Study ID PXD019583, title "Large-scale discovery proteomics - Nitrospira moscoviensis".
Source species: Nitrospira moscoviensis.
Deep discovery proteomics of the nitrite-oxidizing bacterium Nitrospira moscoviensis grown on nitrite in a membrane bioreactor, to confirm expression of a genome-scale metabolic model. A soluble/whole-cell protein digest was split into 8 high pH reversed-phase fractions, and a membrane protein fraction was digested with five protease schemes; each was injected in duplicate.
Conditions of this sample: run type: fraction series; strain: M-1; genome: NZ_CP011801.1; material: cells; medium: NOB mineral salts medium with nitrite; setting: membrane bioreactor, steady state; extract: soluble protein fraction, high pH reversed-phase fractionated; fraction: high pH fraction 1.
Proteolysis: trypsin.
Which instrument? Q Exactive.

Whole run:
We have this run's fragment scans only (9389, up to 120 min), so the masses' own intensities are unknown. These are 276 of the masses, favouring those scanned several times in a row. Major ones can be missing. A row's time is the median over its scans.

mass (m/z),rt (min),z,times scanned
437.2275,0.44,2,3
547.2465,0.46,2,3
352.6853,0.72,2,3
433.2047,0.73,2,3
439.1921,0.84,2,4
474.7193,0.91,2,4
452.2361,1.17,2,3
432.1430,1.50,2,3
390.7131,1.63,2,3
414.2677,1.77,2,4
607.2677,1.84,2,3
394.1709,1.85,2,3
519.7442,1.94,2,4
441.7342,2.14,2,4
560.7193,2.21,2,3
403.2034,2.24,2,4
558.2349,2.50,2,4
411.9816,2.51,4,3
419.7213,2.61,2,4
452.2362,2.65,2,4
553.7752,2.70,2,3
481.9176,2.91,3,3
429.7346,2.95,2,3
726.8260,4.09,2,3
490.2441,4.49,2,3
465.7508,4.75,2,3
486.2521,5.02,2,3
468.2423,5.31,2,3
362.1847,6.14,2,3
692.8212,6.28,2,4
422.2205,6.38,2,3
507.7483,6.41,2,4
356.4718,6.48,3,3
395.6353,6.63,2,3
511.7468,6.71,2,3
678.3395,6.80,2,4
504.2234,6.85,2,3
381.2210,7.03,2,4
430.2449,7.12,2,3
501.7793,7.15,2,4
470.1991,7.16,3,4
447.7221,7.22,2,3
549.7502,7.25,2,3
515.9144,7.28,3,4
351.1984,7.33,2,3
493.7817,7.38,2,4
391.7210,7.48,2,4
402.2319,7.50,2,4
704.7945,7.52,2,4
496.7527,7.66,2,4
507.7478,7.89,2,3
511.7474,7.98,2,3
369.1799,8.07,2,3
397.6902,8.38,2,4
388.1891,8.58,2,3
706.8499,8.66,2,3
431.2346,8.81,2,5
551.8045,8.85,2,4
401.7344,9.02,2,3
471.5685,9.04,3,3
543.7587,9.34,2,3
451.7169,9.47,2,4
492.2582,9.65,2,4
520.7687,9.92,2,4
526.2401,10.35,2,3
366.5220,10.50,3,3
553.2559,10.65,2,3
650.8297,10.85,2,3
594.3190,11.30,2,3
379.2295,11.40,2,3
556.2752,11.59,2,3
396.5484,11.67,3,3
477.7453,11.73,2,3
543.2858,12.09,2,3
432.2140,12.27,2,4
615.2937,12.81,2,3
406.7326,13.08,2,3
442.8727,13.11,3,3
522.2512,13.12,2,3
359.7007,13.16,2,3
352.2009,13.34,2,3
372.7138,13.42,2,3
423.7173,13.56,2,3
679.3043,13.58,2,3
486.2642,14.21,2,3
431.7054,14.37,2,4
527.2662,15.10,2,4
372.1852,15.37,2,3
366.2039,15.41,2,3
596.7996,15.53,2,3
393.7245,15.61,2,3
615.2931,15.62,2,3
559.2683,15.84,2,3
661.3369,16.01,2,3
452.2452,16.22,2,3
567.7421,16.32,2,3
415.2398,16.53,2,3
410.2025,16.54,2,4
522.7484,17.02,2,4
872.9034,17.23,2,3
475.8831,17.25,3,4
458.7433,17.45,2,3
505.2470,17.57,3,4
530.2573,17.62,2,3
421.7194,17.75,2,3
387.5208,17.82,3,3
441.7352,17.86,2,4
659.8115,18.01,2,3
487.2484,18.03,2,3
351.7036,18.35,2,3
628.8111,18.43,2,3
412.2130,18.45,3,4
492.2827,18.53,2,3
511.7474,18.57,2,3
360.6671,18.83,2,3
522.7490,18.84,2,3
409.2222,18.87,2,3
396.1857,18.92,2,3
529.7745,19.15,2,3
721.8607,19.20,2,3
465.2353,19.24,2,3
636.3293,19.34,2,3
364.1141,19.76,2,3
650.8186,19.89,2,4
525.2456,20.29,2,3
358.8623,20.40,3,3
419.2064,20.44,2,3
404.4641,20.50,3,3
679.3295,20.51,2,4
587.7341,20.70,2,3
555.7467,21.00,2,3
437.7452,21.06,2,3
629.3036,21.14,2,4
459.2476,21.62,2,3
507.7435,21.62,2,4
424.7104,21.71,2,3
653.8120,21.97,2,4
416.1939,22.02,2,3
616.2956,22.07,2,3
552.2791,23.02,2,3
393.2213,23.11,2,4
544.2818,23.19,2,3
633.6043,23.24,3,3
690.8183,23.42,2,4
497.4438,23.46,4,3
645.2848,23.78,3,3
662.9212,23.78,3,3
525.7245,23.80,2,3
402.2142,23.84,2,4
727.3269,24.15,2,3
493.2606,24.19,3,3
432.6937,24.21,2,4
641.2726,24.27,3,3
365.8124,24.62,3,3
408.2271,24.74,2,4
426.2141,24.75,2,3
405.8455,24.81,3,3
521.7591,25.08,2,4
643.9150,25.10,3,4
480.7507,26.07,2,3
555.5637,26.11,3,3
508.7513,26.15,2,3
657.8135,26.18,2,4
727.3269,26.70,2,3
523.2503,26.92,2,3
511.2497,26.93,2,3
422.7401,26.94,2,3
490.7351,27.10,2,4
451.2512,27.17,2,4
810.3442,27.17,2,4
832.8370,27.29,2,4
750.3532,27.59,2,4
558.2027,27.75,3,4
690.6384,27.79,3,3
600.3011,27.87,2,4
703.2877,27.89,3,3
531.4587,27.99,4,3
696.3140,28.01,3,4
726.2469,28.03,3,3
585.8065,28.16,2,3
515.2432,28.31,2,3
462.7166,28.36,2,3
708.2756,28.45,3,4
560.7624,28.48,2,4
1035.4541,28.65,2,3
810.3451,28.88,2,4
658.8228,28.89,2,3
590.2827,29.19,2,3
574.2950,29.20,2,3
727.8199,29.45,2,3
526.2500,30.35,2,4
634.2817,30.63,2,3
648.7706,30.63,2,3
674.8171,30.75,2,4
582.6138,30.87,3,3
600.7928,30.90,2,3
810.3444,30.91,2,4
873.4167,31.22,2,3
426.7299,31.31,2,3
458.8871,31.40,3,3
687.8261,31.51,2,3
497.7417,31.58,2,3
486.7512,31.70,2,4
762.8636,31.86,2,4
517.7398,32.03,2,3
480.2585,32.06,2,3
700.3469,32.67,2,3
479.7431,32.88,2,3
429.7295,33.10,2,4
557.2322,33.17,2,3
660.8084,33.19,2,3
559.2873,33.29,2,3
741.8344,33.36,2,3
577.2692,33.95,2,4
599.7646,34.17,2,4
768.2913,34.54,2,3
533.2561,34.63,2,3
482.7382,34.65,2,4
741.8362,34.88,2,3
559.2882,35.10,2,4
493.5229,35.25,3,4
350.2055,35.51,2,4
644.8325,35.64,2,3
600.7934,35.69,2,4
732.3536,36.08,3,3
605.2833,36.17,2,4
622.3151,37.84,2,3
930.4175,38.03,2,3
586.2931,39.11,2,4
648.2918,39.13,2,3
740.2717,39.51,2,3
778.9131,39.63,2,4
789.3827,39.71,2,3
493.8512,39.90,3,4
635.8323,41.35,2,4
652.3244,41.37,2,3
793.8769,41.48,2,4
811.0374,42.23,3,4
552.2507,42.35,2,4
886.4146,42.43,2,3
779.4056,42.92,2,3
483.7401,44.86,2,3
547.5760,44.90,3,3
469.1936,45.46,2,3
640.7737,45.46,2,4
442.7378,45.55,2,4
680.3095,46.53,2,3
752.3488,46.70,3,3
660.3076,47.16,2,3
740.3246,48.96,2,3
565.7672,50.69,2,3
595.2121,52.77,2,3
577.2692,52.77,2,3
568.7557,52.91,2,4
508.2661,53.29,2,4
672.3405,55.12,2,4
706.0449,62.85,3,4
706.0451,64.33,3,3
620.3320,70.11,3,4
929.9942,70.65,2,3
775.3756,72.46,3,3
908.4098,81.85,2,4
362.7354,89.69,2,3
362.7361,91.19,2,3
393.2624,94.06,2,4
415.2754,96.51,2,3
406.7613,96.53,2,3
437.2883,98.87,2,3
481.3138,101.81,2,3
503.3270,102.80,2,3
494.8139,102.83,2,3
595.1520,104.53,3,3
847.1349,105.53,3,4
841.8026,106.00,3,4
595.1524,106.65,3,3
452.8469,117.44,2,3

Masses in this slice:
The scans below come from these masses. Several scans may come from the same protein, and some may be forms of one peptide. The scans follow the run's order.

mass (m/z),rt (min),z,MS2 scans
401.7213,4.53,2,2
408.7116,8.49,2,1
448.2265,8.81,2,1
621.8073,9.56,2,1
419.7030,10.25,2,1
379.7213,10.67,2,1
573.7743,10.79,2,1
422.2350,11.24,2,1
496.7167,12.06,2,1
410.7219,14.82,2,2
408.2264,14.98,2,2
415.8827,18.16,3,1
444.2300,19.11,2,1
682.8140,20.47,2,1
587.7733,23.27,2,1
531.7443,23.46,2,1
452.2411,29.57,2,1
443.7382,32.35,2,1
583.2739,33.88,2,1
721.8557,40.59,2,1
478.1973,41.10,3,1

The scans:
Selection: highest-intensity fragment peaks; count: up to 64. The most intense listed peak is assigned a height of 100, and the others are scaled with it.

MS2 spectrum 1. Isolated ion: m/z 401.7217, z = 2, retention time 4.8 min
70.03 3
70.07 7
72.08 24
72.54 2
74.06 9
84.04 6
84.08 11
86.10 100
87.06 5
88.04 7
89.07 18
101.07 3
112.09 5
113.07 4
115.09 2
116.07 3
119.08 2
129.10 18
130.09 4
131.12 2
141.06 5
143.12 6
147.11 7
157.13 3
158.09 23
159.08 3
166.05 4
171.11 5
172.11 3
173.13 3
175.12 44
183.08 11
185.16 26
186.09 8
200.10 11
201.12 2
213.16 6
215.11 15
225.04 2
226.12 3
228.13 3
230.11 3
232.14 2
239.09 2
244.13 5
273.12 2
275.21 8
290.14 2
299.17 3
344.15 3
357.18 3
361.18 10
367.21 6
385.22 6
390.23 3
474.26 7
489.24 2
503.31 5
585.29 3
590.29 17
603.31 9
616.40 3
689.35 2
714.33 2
Best candidate: IVTQADR (prob. 99%)
Peak annotations: 72.08 is immonium V; 74.06 is immonium T; 84.04 is immonium Q-NH3; 86.10 is immonium L/I; 88.04 is immonium D; 101.07 is immonium Q; 112.09 is immonium R-NH3; 158.09 is y1-NH3; 172.11 is int(QA-CO); 173.13 is int(VT-CO); 175.12 is y1; 185.16 is a2; 200.10 is int(QA); 201.12 is int(VT); 213.16 is b2; 230.11 is int(TQ); 273.12 is y2-NH3; 290.14 is y2; 344.15 is y3-NH3; 361.18 is y3; 489.24 is y4; 590.29 is y5; 689.35 is y6

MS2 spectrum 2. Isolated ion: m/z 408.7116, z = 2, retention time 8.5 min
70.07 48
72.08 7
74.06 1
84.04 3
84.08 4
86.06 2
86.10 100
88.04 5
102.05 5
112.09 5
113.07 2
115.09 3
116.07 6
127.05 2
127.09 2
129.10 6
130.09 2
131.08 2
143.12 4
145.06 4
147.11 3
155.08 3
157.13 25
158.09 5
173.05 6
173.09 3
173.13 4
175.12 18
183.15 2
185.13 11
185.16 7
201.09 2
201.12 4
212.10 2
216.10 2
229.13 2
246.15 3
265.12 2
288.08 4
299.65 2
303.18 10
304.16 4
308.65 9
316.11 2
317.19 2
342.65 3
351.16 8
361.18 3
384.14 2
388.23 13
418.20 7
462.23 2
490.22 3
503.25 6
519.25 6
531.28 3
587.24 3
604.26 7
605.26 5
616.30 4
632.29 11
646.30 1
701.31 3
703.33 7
Best candidate: LAEDAAAR (prob. 99%)
Peak annotations: 84.04 is immonium E-H2O; 86.10 is immonium L/I; 88.04 is immonium D; 102.05 is immonium E; 112.09 is immonium R-NH3; 157.13 is a2; 158.09 is y1-NH3; 173.09 is int(AE-CO); 175.12 is y1; 185.13 is b2; 201.09 is int(AE); 229.13 is y2-NH3; 246.15 is y2; 316.11 is int(AED); 317.19 is y3; 388.23 is y4; 503.25 is y5; 632.29 is y6; 703.33 is y7

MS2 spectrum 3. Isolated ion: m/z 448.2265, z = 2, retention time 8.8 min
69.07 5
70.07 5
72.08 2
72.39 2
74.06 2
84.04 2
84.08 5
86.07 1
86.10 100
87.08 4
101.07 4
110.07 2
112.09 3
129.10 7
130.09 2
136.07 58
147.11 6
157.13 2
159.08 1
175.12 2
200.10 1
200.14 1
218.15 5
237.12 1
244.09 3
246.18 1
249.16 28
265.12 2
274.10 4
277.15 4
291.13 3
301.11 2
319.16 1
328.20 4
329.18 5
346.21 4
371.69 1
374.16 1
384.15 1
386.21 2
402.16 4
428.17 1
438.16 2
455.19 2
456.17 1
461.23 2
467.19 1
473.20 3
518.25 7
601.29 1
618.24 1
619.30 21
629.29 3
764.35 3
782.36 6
Best candidate: IYTGDQAK (prob. 99%)
Peak annotations: 74.06 is immonium T; 84.04 is immonium Q-NH3; 84.08 is immonium K-NH3; 86.10 is immonium L/I; 101.07 is immonium Q; 129.10 is y1-H2O; 130.09 is y1-NH3; 136.07 is immonium Y; 147.11 is y1; 159.08 is int(TG); 200.10 is int(QA); 200.14 is y2-H2O; 218.15 is y2; 237.12 is int(YT-CO); 244.09 is int(DQ); 249.16 is a2; 265.12 is int(YT); 274.10 is int(TGD); 277.15 is b2; 301.11 is int(GDQ); 328.20 is y3-H2O; 329.18 is y3-NH3; 346.21 is y3; 402.16 is int(TGDQ); 461.23 is y4; 518.25 is y5; 601.29 is y6-H2O; 619.30 is y6; 764.35 is y7-H2O; 782.36 is y7

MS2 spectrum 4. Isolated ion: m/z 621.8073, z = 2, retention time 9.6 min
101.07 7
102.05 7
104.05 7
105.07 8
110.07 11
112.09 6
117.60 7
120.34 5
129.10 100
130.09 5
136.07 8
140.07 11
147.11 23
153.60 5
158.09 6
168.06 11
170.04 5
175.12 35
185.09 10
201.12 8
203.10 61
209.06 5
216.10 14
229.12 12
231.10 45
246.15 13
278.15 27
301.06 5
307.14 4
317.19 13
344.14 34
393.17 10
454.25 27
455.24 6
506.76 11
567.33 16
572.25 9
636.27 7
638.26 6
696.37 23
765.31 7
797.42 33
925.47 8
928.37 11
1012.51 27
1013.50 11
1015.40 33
Best candidate: TESQTELHAAR (prob. 90%)
Peak annotations: 101.07 is immonium Q; 102.05 is immonium E; 110.07 is immonium H; 112.09 is immonium R-NH3; 158.09 is y1-NH3; 175.12 is y1; 203.10 is a2; 216.10 is int(SQ); 231.10 is b2; 246.15 is y2; 317.19 is y3; 454.25 is y4; 506.76 is y9++; 567.33 is y5; 797.42 is y7; 1012.51 is y9

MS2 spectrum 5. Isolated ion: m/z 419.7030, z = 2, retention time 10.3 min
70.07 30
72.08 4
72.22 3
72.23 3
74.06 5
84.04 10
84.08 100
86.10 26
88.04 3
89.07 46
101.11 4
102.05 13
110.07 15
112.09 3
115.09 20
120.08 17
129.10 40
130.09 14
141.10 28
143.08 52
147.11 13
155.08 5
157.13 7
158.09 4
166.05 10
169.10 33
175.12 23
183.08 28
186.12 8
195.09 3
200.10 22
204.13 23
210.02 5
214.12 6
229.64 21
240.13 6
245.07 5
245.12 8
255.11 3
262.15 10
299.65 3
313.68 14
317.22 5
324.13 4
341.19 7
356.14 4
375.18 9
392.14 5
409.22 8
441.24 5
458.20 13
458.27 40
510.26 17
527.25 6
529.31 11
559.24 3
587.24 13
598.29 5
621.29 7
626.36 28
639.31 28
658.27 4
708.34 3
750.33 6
Best candidate: AQETFSR (prob. 99%)
Peak annotations: 74.06 is immonium T; 84.04 is immonium E-H2O; 102.05 is immonium E; 112.09 is immonium R-NH3; 120.08 is immonium F; 158.09 is y1-NH3; 175.12 is y1; 183.08 is b2-NH3; 200.10 is b2; 245.12 is y2-NH3; 262.15 is y2; 375.18 is y6-H2O++; 409.22 is y3; 510.26 is y4; 559.24 is b5-H2O; 621.29 is y5-H2O; 639.31 is y5; 750.33 is y6-NH3

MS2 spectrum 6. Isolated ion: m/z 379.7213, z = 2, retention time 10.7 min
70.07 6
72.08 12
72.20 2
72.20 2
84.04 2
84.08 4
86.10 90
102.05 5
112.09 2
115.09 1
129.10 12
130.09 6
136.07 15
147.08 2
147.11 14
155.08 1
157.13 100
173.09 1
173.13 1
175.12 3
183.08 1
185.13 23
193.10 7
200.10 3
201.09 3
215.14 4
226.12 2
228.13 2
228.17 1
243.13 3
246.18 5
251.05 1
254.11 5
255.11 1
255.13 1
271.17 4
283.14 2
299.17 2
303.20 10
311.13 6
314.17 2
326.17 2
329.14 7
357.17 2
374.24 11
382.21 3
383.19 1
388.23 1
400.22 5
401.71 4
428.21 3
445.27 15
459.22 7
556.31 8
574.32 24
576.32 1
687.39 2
Best candidate: ALEAAGVK (prob. 99%)
Peak annotations: 72.08 is immonium V; 84.04 is immonium E-H2O; 84.08 is immonium K-NH3; 86.10 is immonium L/I; 102.05 is immonium E; 129.10 is y1-H2O; 130.09 is y1-NH3; 147.11 is y1; 157.13 is a2; 173.09 is int(EA-CO); 183.08 is int(EA-H2O); 185.13 is b2; 200.10 is int(AAG); 201.09 is int(EA); 215.14 is int(LE-CO); 228.13 is int(AGV); 228.17 is y2-H2O; 243.13 is int(LE); 246.18 is y2; 299.17 is int(AAGV); 303.20 is y3; 314.17 is b3; 329.14 is int(EAAG); 374.24 is y4; 445.27 is y5; 556.31 is y6-H2O; 574.32 is y6; 687.39 is y7

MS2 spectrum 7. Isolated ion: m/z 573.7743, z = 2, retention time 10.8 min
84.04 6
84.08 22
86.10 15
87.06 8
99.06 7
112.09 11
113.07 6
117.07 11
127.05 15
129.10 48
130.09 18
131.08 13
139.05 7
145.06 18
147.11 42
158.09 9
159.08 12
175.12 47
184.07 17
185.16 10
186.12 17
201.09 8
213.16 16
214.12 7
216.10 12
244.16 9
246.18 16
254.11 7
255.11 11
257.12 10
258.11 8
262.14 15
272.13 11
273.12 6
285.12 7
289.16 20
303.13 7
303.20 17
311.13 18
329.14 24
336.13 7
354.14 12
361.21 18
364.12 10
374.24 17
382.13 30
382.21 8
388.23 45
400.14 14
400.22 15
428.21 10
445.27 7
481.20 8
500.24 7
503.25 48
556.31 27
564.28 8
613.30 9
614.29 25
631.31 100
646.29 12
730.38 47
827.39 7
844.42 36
Best candidate: GSGTNVQDVNR (prob. 99%)
Peak annotations: 84.04 is immonium Q-NH3; 87.06 is immonium N; 112.09 is immonium R-NH3; 117.07 is a2; 127.05 is b2-H2O; 131.08 is int(GT-CO); 145.06 is b2; 158.09 is y1-NH3; 159.08 is int(GT); 175.12 is y1; 184.07 is b3-H2O; 186.12 is int(NV-CO); 214.12 is int(NV); 216.10 is int(TN); 255.11 is int(GTN-H2O); 272.13 is y2-NH3; 273.12 is int(GTN); 285.12 is b4-H2O; 289.16 is y2; 303.13 is b4; 329.14 is int(DVN); 388.23 is y3; 400.14 is b5-NH3; 503.25 is y4; 613.30 is y5-H2O; 614.29 is y5-NH3; 631.31 is y5; 730.38 is y6; 827.39 is y7-NH3; 844.42 is y7

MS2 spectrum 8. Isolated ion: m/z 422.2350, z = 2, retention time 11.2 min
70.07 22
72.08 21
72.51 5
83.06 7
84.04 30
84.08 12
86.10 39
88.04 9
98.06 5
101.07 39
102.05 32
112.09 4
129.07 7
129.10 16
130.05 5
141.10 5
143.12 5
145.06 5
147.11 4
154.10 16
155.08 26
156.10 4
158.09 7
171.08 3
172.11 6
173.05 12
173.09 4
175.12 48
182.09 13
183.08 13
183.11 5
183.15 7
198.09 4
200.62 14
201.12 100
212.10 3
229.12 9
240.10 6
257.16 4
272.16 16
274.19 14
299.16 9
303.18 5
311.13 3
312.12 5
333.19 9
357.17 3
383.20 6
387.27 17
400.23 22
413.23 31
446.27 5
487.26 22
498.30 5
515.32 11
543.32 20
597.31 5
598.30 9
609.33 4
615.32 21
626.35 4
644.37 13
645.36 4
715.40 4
Best candidate: QAEQLVR (prob. 99%)
Peak annotations: 72.08 is immonium V; 84.04 is immonium E-H2O; 86.10 is immonium L/I; 101.07 is a1; 102.05 is immonium E; 112.09 is immonium R-NH3; 158.09 is y1-NH3; 172.11 is a2; 175.12 is y1; 182.09 is b2-H2O; 183.08 is b2-NH3; 257.16 is y2-NH3; 274.19 is y2; 311.13 is b3-H2O; 312.12 is b3-NH3; 387.27 is y3; 413.23 is p-H2O++; 498.30 is y4-NH3; 515.32 is y4; 626.35 is y5-H2O; 644.37 is y5; 715.40 is y6

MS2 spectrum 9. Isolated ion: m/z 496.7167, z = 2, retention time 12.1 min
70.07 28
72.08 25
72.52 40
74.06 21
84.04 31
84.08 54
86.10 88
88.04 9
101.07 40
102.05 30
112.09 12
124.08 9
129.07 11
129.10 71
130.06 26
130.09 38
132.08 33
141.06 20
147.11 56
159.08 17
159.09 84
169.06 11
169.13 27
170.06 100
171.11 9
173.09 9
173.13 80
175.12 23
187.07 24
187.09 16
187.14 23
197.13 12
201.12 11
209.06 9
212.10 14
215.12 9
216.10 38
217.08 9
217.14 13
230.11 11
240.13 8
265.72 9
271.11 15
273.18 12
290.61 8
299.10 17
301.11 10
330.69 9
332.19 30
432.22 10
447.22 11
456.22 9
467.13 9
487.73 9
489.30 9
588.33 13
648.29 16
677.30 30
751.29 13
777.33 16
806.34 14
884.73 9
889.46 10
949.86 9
Best candidate: WETEDGQK (prob. 99%)
Peak annotations: 74.06 is immonium T; 84.04 is immonium E-H2O; 84.08 is immonium K-NH3; 88.04 is immonium D; 101.07 is immonium Q; 102.05 is immonium E; 129.10 is y1-H2O; 130.09 is y1-NH3; 147.11 is y1; 159.09 is immonium W; 332.19 is y3; 447.22 is y4; 677.30 is y6; 806.34 is y7

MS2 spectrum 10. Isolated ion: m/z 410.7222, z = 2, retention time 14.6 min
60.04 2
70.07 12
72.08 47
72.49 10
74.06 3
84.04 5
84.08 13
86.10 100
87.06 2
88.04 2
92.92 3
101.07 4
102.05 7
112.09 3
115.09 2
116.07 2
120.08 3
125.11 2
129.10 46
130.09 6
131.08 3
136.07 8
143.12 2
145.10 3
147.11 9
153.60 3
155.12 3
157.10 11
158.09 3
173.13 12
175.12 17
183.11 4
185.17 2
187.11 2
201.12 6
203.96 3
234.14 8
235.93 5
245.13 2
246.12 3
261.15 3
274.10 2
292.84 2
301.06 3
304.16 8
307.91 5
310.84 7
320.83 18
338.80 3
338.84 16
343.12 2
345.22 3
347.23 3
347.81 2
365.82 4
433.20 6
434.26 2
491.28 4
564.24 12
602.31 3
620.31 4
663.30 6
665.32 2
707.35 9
Best candidate: LSEGSLSK (prob. 99%)
Peak annotations: 60.04 is immonium S; 84.04 is immonium E-H2O; 84.08 is immonium K-NH3; 86.10 is immonium L/I; 102.05 is immonium E; 129.10 is y1-H2O; 130.09 is y1-NH3; 147.11 is y1; 173.13 is a2; 183.11 is b2-H2O; 201.12 is b2; 234.14 is y2; 274.10 is int(SEG); 347.23 is y3; 434.26 is y4; 491.28 is y5; 602.31 is y6-H2O; 620.31 is y6; 707.35 is y7

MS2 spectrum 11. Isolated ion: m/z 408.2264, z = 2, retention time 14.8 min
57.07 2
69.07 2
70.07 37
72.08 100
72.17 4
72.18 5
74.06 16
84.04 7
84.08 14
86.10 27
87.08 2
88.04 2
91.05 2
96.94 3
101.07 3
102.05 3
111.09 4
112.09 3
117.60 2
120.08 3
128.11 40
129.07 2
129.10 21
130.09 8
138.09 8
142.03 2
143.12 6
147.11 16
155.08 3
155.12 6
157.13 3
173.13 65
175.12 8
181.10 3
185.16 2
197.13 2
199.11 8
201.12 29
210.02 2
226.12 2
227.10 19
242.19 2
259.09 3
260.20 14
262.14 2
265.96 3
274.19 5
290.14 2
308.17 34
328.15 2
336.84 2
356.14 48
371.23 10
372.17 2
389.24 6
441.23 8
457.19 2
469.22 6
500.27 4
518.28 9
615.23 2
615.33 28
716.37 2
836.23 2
Best candidate: VTPEEIK (prob. 95%)
Peak annotations: 70.07 is immonium P; 72.08 is immonium V; 74.06 is immonium T; 84.04 is immonium E-H2O; 84.08 is immonium K-NH3; 86.10 is immonium L/I; 102.05 is immonium E; 129.10 is y1-H2O; 130.09 is y1-NH3; 147.11 is y1; 173.13 is a2; 181.10 is int(TP-H2O); 199.11 is int(TP); 201.12 is b2; 227.10 is int(PE); 242.19 is y2-H2O; 259.09 is int(EE); 260.20 is y2; 308.17 is y5++; 328.15 is int(TPE); 356.14 is int(PEE); 371.23 is y3-H2O; 372.17 is int(EEI); 389.24 is y3; 457.19 is int(TPEE); 469.22 is int(PEEI); 500.27 is y4-H2O; 518.28 is y4; 615.33 is y5

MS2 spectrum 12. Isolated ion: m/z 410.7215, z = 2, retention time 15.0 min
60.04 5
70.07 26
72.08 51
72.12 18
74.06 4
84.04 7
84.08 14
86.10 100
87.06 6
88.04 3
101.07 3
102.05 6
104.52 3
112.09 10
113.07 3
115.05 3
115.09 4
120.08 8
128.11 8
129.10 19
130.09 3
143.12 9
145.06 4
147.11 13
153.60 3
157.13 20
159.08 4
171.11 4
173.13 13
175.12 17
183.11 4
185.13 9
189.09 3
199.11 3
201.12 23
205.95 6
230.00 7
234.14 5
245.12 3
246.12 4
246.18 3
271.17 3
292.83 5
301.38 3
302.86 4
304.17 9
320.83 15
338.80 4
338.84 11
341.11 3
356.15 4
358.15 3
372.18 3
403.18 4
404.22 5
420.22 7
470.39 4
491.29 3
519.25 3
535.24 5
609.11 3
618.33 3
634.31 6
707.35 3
Same precursor as scan 10 and at about the same time. The peaks in common include that scan's b2, y1, y2, y5 and y7.
Best candidate: LSEGSLSK (prob. 95%)
Peak annotations: 60.04 is immonium S; 84.04 is immonium E-H2O; 84.08 is immonium K-NH3; 86.10 is immonium L/I; 102.05 is immonium E; 129.10 is y1-H2O; 130.09 is y1-NH3; 147.11 is y1; 173.13 is a2; 183.11 is b2-H2O; 201.12 is b2; 234.14 is y2; 491.29 is y5; 707.35 is y7

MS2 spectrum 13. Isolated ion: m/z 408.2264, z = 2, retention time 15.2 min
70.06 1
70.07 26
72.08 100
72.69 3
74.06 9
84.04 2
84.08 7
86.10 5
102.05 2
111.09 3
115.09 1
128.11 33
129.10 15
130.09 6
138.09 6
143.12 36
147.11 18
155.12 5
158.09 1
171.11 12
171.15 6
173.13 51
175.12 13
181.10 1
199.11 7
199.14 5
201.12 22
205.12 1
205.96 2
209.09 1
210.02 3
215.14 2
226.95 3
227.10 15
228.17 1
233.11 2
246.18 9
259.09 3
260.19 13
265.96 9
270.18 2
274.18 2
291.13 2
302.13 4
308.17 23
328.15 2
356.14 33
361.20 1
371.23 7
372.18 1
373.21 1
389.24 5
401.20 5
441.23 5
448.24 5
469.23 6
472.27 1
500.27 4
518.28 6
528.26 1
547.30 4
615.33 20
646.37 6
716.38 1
The same precursor as scan 11 and at about the same time. Recurring here: that scan's b2, y1, y2, y3, y4, y5 and y5++.
Best candidate: VTPEEIK (prob. 99%)
Peak annotations: 70.07 is immonium P; 72.08 is immonium V; 74.06 is immonium T; 84.04 is immonium E-H2O; 84.08 is immonium K-NH3; 86.10 is immonium L/I; 102.05 is immonium E; 129.10 is y1-H2O; 130.09 is y1-NH3; 147.11 is y1; 173.13 is a2; 181.10 is int(TP-H2O); 199.11 is int(TP); 201.12 is b2; 209.09 is int(PE-H2O); 227.10 is int(PE); 259.09 is int(EE); 260.19 is y2; 270.18 is a3; 308.17 is y5++; 328.15 is int(TPE); 356.14 is int(PEE); 371.23 is y3-H2O; 372.18 is int(EEI); 389.24 is y3; 469.23 is int(PEEI); 500.27 is y4-H2O; 518.28 is y4; 615.33 is y5; 716.38 is y6
Probable second peptide in the scan: AVVVSDVK, 2+, precursor 408.74. Ions: 171.11 is b2; 246.18 is y2; 361.20 is y3; 448.24 is y4; 547.30 is y5; 646.37 is y6

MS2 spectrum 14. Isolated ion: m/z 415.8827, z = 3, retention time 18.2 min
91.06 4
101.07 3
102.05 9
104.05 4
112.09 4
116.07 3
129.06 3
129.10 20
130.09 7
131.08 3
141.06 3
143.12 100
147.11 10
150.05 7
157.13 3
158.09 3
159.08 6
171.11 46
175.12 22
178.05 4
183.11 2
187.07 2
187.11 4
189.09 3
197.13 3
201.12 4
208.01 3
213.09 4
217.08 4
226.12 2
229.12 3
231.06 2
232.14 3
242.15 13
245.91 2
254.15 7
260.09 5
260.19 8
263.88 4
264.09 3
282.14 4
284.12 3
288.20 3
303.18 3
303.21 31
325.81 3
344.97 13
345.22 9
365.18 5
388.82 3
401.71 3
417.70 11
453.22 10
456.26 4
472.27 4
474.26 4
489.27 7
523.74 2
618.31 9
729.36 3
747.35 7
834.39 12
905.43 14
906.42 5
Best candidate: GLAVASEEADKR (prob. 99%)
Peak annotations: 102.05 is immonium E; 112.09 is immonium R-NH3; 131.08 is int(AS-CO); 141.06 is int(AS-H2O); 143.12 is a2; 158.09 is y1-NH3; 159.08 is int(AS); 171.11 is b2; 175.12 is y1; 187.07 is int(AD); 189.09 is int(SE-CO); 217.08 is int(SE); 242.15 is b3; 303.21 is y2; 365.18 is y6-H2O++; 417.70 is y7++; 453.22 is y8++; 489.27 is y4; 618.31 is y5; 834.39 is y7; 905.43 is y8

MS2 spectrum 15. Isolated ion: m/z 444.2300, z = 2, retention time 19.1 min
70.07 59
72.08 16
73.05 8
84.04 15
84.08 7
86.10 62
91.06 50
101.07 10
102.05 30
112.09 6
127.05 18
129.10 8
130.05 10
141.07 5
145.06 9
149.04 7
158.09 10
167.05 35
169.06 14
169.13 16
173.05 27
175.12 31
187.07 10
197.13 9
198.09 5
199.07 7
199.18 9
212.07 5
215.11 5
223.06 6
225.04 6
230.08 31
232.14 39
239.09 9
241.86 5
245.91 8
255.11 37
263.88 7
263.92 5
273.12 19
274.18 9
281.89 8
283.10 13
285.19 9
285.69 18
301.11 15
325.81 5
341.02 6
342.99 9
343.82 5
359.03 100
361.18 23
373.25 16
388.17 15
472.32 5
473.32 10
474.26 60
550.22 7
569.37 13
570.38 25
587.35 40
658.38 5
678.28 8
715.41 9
Best candidate: GN(deam)GAIIEGR (prob. 98%)
Peak annotations: 84.04 is immonium E-H2O; 86.10 is immonium L/I; 102.05 is immonium E; 112.09 is immonium R-NH3; 145.06 is a2; 158.09 is y1-NH3; 173.05 is b2; 175.12 is y1; 212.07 is b3-H2O; 215.11 is y2-NH3; 230.08 is b3; 232.14 is y2; 273.12 is a4; 283.10 is b4-H2O; 301.11 is b4; 361.18 is y3; 474.26 is y4; 587.35 is y5; 658.38 is y6; 715.41 is y7

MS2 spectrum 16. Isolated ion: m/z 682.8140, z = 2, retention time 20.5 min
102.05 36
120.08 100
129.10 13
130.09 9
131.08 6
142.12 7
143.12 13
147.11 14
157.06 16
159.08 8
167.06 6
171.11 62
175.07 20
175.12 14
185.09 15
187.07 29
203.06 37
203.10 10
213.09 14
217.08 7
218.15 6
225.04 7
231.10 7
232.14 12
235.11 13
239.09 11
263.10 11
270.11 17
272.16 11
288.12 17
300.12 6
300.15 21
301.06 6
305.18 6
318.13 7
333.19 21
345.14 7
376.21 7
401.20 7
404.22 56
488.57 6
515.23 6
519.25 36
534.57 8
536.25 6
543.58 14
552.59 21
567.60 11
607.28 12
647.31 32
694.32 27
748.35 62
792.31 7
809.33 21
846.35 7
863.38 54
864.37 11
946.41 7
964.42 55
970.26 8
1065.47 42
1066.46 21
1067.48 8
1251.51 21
Best candidate: LGETTDTQDATGR (prob. 99%)
Peak annotations: 102.05 is immonium E; 131.08 is int(TG-CO); 143.12 is a2; 159.08 is int(TG); 171.11 is b2; 175.12 is y1; 185.09 is int(TT-H2O); 187.07 is int(GE); 203.10 is int(TT); 213.09 is int(ET-H2O); 217.08 is int(TD); 231.10 is int(ET); 232.14 is y2; 270.11 is int(GET-H2O); 272.16 is a3; 288.12 is int(GET); 300.15 is b3; 318.13 is int(TTD); 333.19 is y3; 345.14 is int(DTQ); 401.20 is b4; 404.22 is y4; 519.25 is y5; 647.31 is y6; 748.35 is y7; 846.35 is y8-NH3; 863.38 is y8; 946.41 is y9-H2O; 964.42 is y9; 1065.47 is y10

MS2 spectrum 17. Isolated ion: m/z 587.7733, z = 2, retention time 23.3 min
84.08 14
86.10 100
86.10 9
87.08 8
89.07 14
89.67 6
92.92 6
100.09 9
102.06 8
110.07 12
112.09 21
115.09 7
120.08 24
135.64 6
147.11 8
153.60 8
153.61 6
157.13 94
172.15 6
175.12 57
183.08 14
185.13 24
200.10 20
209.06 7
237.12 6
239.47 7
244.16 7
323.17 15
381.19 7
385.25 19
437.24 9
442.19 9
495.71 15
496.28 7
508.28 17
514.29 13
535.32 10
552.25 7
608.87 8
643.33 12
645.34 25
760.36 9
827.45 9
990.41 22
Best candidate: ALDDDHAYVR (prob. 90%)
Peak annotations: 86.10 is immonium L/I; 110.07 is immonium H; 112.09 is immonium R-NH3; 157.13 is a2; 175.12 is y1; 185.13 is b2; 323.17 is y5++; 437.24 is y3; 495.71 is y8++; 508.28 is y4; 552.25 is y9++; 645.34 is y5; 760.36 is y6; 990.41 is y8

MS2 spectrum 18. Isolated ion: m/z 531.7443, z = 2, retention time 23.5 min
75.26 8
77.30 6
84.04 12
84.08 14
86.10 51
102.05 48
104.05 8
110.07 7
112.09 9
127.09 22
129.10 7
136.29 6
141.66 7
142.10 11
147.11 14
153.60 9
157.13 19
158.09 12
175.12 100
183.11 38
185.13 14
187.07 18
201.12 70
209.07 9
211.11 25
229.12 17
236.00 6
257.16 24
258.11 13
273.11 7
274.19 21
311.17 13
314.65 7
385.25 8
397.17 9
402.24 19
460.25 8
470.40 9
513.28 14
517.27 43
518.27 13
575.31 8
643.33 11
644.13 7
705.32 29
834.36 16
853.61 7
Best candidate: EVEGMGGEVR (prob. 99%)
Peak annotations: 84.04 is immonium E-H2O; 102.05 is a1; 104.05 is immonium M; 112.09 is immonium R-NH3; 158.09 is y1-NH3; 175.12 is y1; 187.07 is int(EG); 201.12 is a2; 211.11 is b2-H2O; 229.12 is b2; 257.16 is y2-NH3; 274.19 is y2; 397.17 is b4-H2O; 460.25 is y4; 517.27 is y5; 705.32 is y7; 834.36 is y8

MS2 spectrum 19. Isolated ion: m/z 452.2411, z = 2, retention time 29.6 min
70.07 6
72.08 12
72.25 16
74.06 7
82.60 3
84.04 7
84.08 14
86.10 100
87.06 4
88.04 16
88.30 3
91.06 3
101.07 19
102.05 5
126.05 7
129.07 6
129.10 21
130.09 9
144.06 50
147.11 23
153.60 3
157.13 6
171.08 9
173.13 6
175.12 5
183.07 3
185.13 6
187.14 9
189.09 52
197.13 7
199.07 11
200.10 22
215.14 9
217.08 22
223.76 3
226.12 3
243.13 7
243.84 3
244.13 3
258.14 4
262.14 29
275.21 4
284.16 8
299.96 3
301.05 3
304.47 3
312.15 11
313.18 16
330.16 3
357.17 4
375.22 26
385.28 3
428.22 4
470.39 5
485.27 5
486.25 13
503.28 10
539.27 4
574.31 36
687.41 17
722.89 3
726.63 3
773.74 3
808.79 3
Best candidate: DTLAQLDK (prob. 99%)
Peak annotations: 74.06 is immonium T; 84.04 is immonium Q-NH3; 84.08 is immonium K-NH3; 86.10 is immonium L/I; 88.04 is a1; 101.07 is immonium Q; 129.10 is y1-H2O; 130.09 is y1-NH3; 147.11 is y1; 157.13 is int(LA-CO); 185.13 is int(LA); 187.14 is int(TL-CO); 189.09 is a2; 197.13 is int(TL-H2O); 199.07 is b2-H2O; 200.10 is int(AQ); 215.14 is int(TL); 217.08 is b2; 244.13 is y2-H2O; 262.14 is y2; 312.15 is b3-H2O; 313.18 is int(LAQ); 330.16 is b3; 357.17 is int(QLD); 375.22 is y3; 485.27 is y4-H2O; 486.25 is y4-NH3; 503.28 is y4; 574.31 is y5

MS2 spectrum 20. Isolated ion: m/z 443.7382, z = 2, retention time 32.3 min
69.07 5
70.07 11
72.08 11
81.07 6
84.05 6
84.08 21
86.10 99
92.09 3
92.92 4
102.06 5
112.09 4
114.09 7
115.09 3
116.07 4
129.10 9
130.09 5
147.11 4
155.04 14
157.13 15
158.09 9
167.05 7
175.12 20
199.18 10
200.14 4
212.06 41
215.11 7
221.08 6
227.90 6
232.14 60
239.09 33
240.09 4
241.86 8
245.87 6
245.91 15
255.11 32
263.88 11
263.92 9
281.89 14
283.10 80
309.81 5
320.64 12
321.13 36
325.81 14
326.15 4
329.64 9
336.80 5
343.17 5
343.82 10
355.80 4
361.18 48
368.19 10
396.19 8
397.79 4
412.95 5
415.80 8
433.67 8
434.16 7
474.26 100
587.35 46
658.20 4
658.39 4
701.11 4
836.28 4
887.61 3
Compared with scan 15, the neutral mass is about 0.98 Da lighter. Recurring here: that scan's y1, y2, y3, y4, y5 and y6.
Best candidate: GNGAIIEGR (prob. 99%)
Peak annotations: 84.05 is immonium E-H2O; 86.10 is immonium L/I; 102.06 is immonium E; 112.09 is immonium R-NH3; 155.04 is b2-NH3; 158.09 is y1-NH3; 175.12 is y1; 212.06 is b3-NH3; 215.11 is y2-NH3; 232.14 is y2; 283.10 is b4-NH3; 343.17 is y3-H2O; 361.18 is y3; 396.19 is b5-NH3; 474.26 is y4; 587.35 is y5; 658.39 is y6

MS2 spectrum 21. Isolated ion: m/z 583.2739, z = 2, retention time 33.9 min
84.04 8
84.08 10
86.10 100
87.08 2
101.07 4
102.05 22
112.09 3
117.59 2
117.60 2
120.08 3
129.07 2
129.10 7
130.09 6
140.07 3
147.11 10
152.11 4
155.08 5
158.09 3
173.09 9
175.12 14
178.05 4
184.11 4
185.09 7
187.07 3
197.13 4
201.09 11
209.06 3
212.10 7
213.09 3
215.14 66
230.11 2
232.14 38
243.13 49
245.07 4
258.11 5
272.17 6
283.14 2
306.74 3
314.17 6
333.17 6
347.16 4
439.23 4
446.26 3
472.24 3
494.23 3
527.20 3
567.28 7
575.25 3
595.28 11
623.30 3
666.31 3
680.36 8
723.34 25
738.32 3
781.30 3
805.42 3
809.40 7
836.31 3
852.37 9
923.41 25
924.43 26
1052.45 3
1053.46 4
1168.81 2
Best candidate: LEAEGATFDGR (prob. 99%)
Peak annotations: 84.04 is immonium E-H2O; 86.10 is immonium L/I; 101.07 is int(GA-CO); 102.05 is immonium E; 112.09 is immonium R-NH3; 120.08 is immonium F; 129.07 is int(GA); 155.08 is int(AT-H2O); 158.09 is y1-NH3; 173.09 is int(AT); 175.12 is y1; 187.07 is int(EG); 201.09 is int(EA); 212.10 is int(GAT-H2O); 215.14 is a2; 230.11 is int(GAT); 232.14 is y2; 243.13 is b2; 258.11 is int(AEG); 314.17 is b3; 347.16 is y3; 494.23 is y4; 595.28 is y5; 666.31 is y6; 723.34 is y7; 852.37 is y8; 923.41 is y9; 1052.45 is y10

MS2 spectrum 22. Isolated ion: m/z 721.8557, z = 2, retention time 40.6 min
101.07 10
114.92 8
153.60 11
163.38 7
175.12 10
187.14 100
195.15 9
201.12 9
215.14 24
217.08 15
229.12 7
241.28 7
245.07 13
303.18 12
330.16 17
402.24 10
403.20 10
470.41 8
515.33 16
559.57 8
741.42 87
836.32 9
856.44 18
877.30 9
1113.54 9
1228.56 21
Best candidate: TLDEQDPELVQR (prob. 99%)
Peak annotations: 101.07 is immonium Q; 175.12 is y1; 187.14 is a2; 201.12 is int(LD-CO); 215.14 is b2; 217.08 is int(DE-CO); 229.12 is int(LD); 245.07 is int(DE); 303.18 is y2; 330.16 is b3; 402.24 is y3; 515.33 is y4; 741.42 is y6; 856.44 is y7; 1113.54 is y9; 1228.56 is y10

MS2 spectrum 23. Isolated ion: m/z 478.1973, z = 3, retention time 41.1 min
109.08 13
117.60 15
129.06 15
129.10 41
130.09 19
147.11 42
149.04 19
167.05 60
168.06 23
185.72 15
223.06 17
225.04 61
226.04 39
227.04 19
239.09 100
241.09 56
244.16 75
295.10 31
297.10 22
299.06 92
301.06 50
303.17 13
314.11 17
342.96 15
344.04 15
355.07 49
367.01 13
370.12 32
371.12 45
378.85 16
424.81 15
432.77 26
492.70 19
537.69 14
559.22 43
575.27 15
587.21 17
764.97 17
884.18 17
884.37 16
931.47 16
Best candidate: no reliable match

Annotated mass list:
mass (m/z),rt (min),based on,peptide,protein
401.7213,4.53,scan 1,IVTQADR,hisD
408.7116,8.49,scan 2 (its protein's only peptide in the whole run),LAEDAAAR,Cytokinin riboside 5'-monophosphate phosphoribohydrolase (A0A0K2G7T9) (rests on one peptide)
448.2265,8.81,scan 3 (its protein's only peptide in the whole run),IYTGDQAK,Putative Signal peptide peptidase SppA (A0A0K2GFI8) (rests on one peptide)
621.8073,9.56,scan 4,TESQTELHAAR,Putative Pytoene desaturase (A0A0K2GB88)
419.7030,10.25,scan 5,AQETFSR,ffh
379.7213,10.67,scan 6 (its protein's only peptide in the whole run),ALEAAGVK,sucD (rests on one peptide)
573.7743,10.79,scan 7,GSGTNVQDVNR,ffh
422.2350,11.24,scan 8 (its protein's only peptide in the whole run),QAEQLVR,Putative Universal stress protein (A0A0K2GH84) (rests on one peptide)
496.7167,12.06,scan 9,WETEDGQK,ssb
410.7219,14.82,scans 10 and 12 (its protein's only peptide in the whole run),LSEGSLSK,rnc (rests on one peptide)
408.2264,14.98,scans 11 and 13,VTPEEIK,hisD
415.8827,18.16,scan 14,GLAVASEEADKR,Uncharacterized protein (A0A0K2GF38)
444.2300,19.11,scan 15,GN(deam)GAIIEGR,ssb
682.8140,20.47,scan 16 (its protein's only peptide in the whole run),LGETTDTQDATGR,truB (rests on one peptide)
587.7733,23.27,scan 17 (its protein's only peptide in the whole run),ALDDDHAYVR,HEAT repeat domain-containing protein (A0A0K2G7I7) (rests on one peptide)
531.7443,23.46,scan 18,EVEGMGGEVR,Putative Pytoene desaturase (A0A0K2GB88)
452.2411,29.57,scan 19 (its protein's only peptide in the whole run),DTLAQLDK,Putative Aldo-keto reductase (A0A0K2GDJ8) (rests on one peptide)
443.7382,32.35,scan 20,GNGAIIEGR,ssb
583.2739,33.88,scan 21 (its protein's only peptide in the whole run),LEAEGATFDGR,Adenosyl-chloride synthase (A0A0K2GGF8) (rests on one peptide)
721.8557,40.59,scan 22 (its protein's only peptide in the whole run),TLDEQDPELVQR,HEAT repeat domain-containing protein (A0A0K2GCX6) (rests on one peptide)
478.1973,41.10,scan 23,not assigned,-

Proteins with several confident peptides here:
- Scans 1, 11 and 13: 2 peptides of Histidinol dehydrogenase (hisD, A0A0K2G8J1). These scans cover residues 3-9 and 67-73 of its 427 residues.
- Scans 4 and 18: 2 peptides of Putative Pytoene desaturase (NITMOv2_1425, A0A0K2GB88). These scans cover residues 221-230 and 250-260 of its 441 residues.
- Scans 5 and 7: 2 peptides of Signal recognition particle protein (ffh, A0A0K2GG99). These scans cover residues 310-316 and 407-417 of its 448 residues.
- Scans 9, 15 and 20: 2 peptides of Single-stranded DNA-binding protein (ssb, A0A0K2G806). These scans cover residues 71-79 and 85-92 of its 136 residues.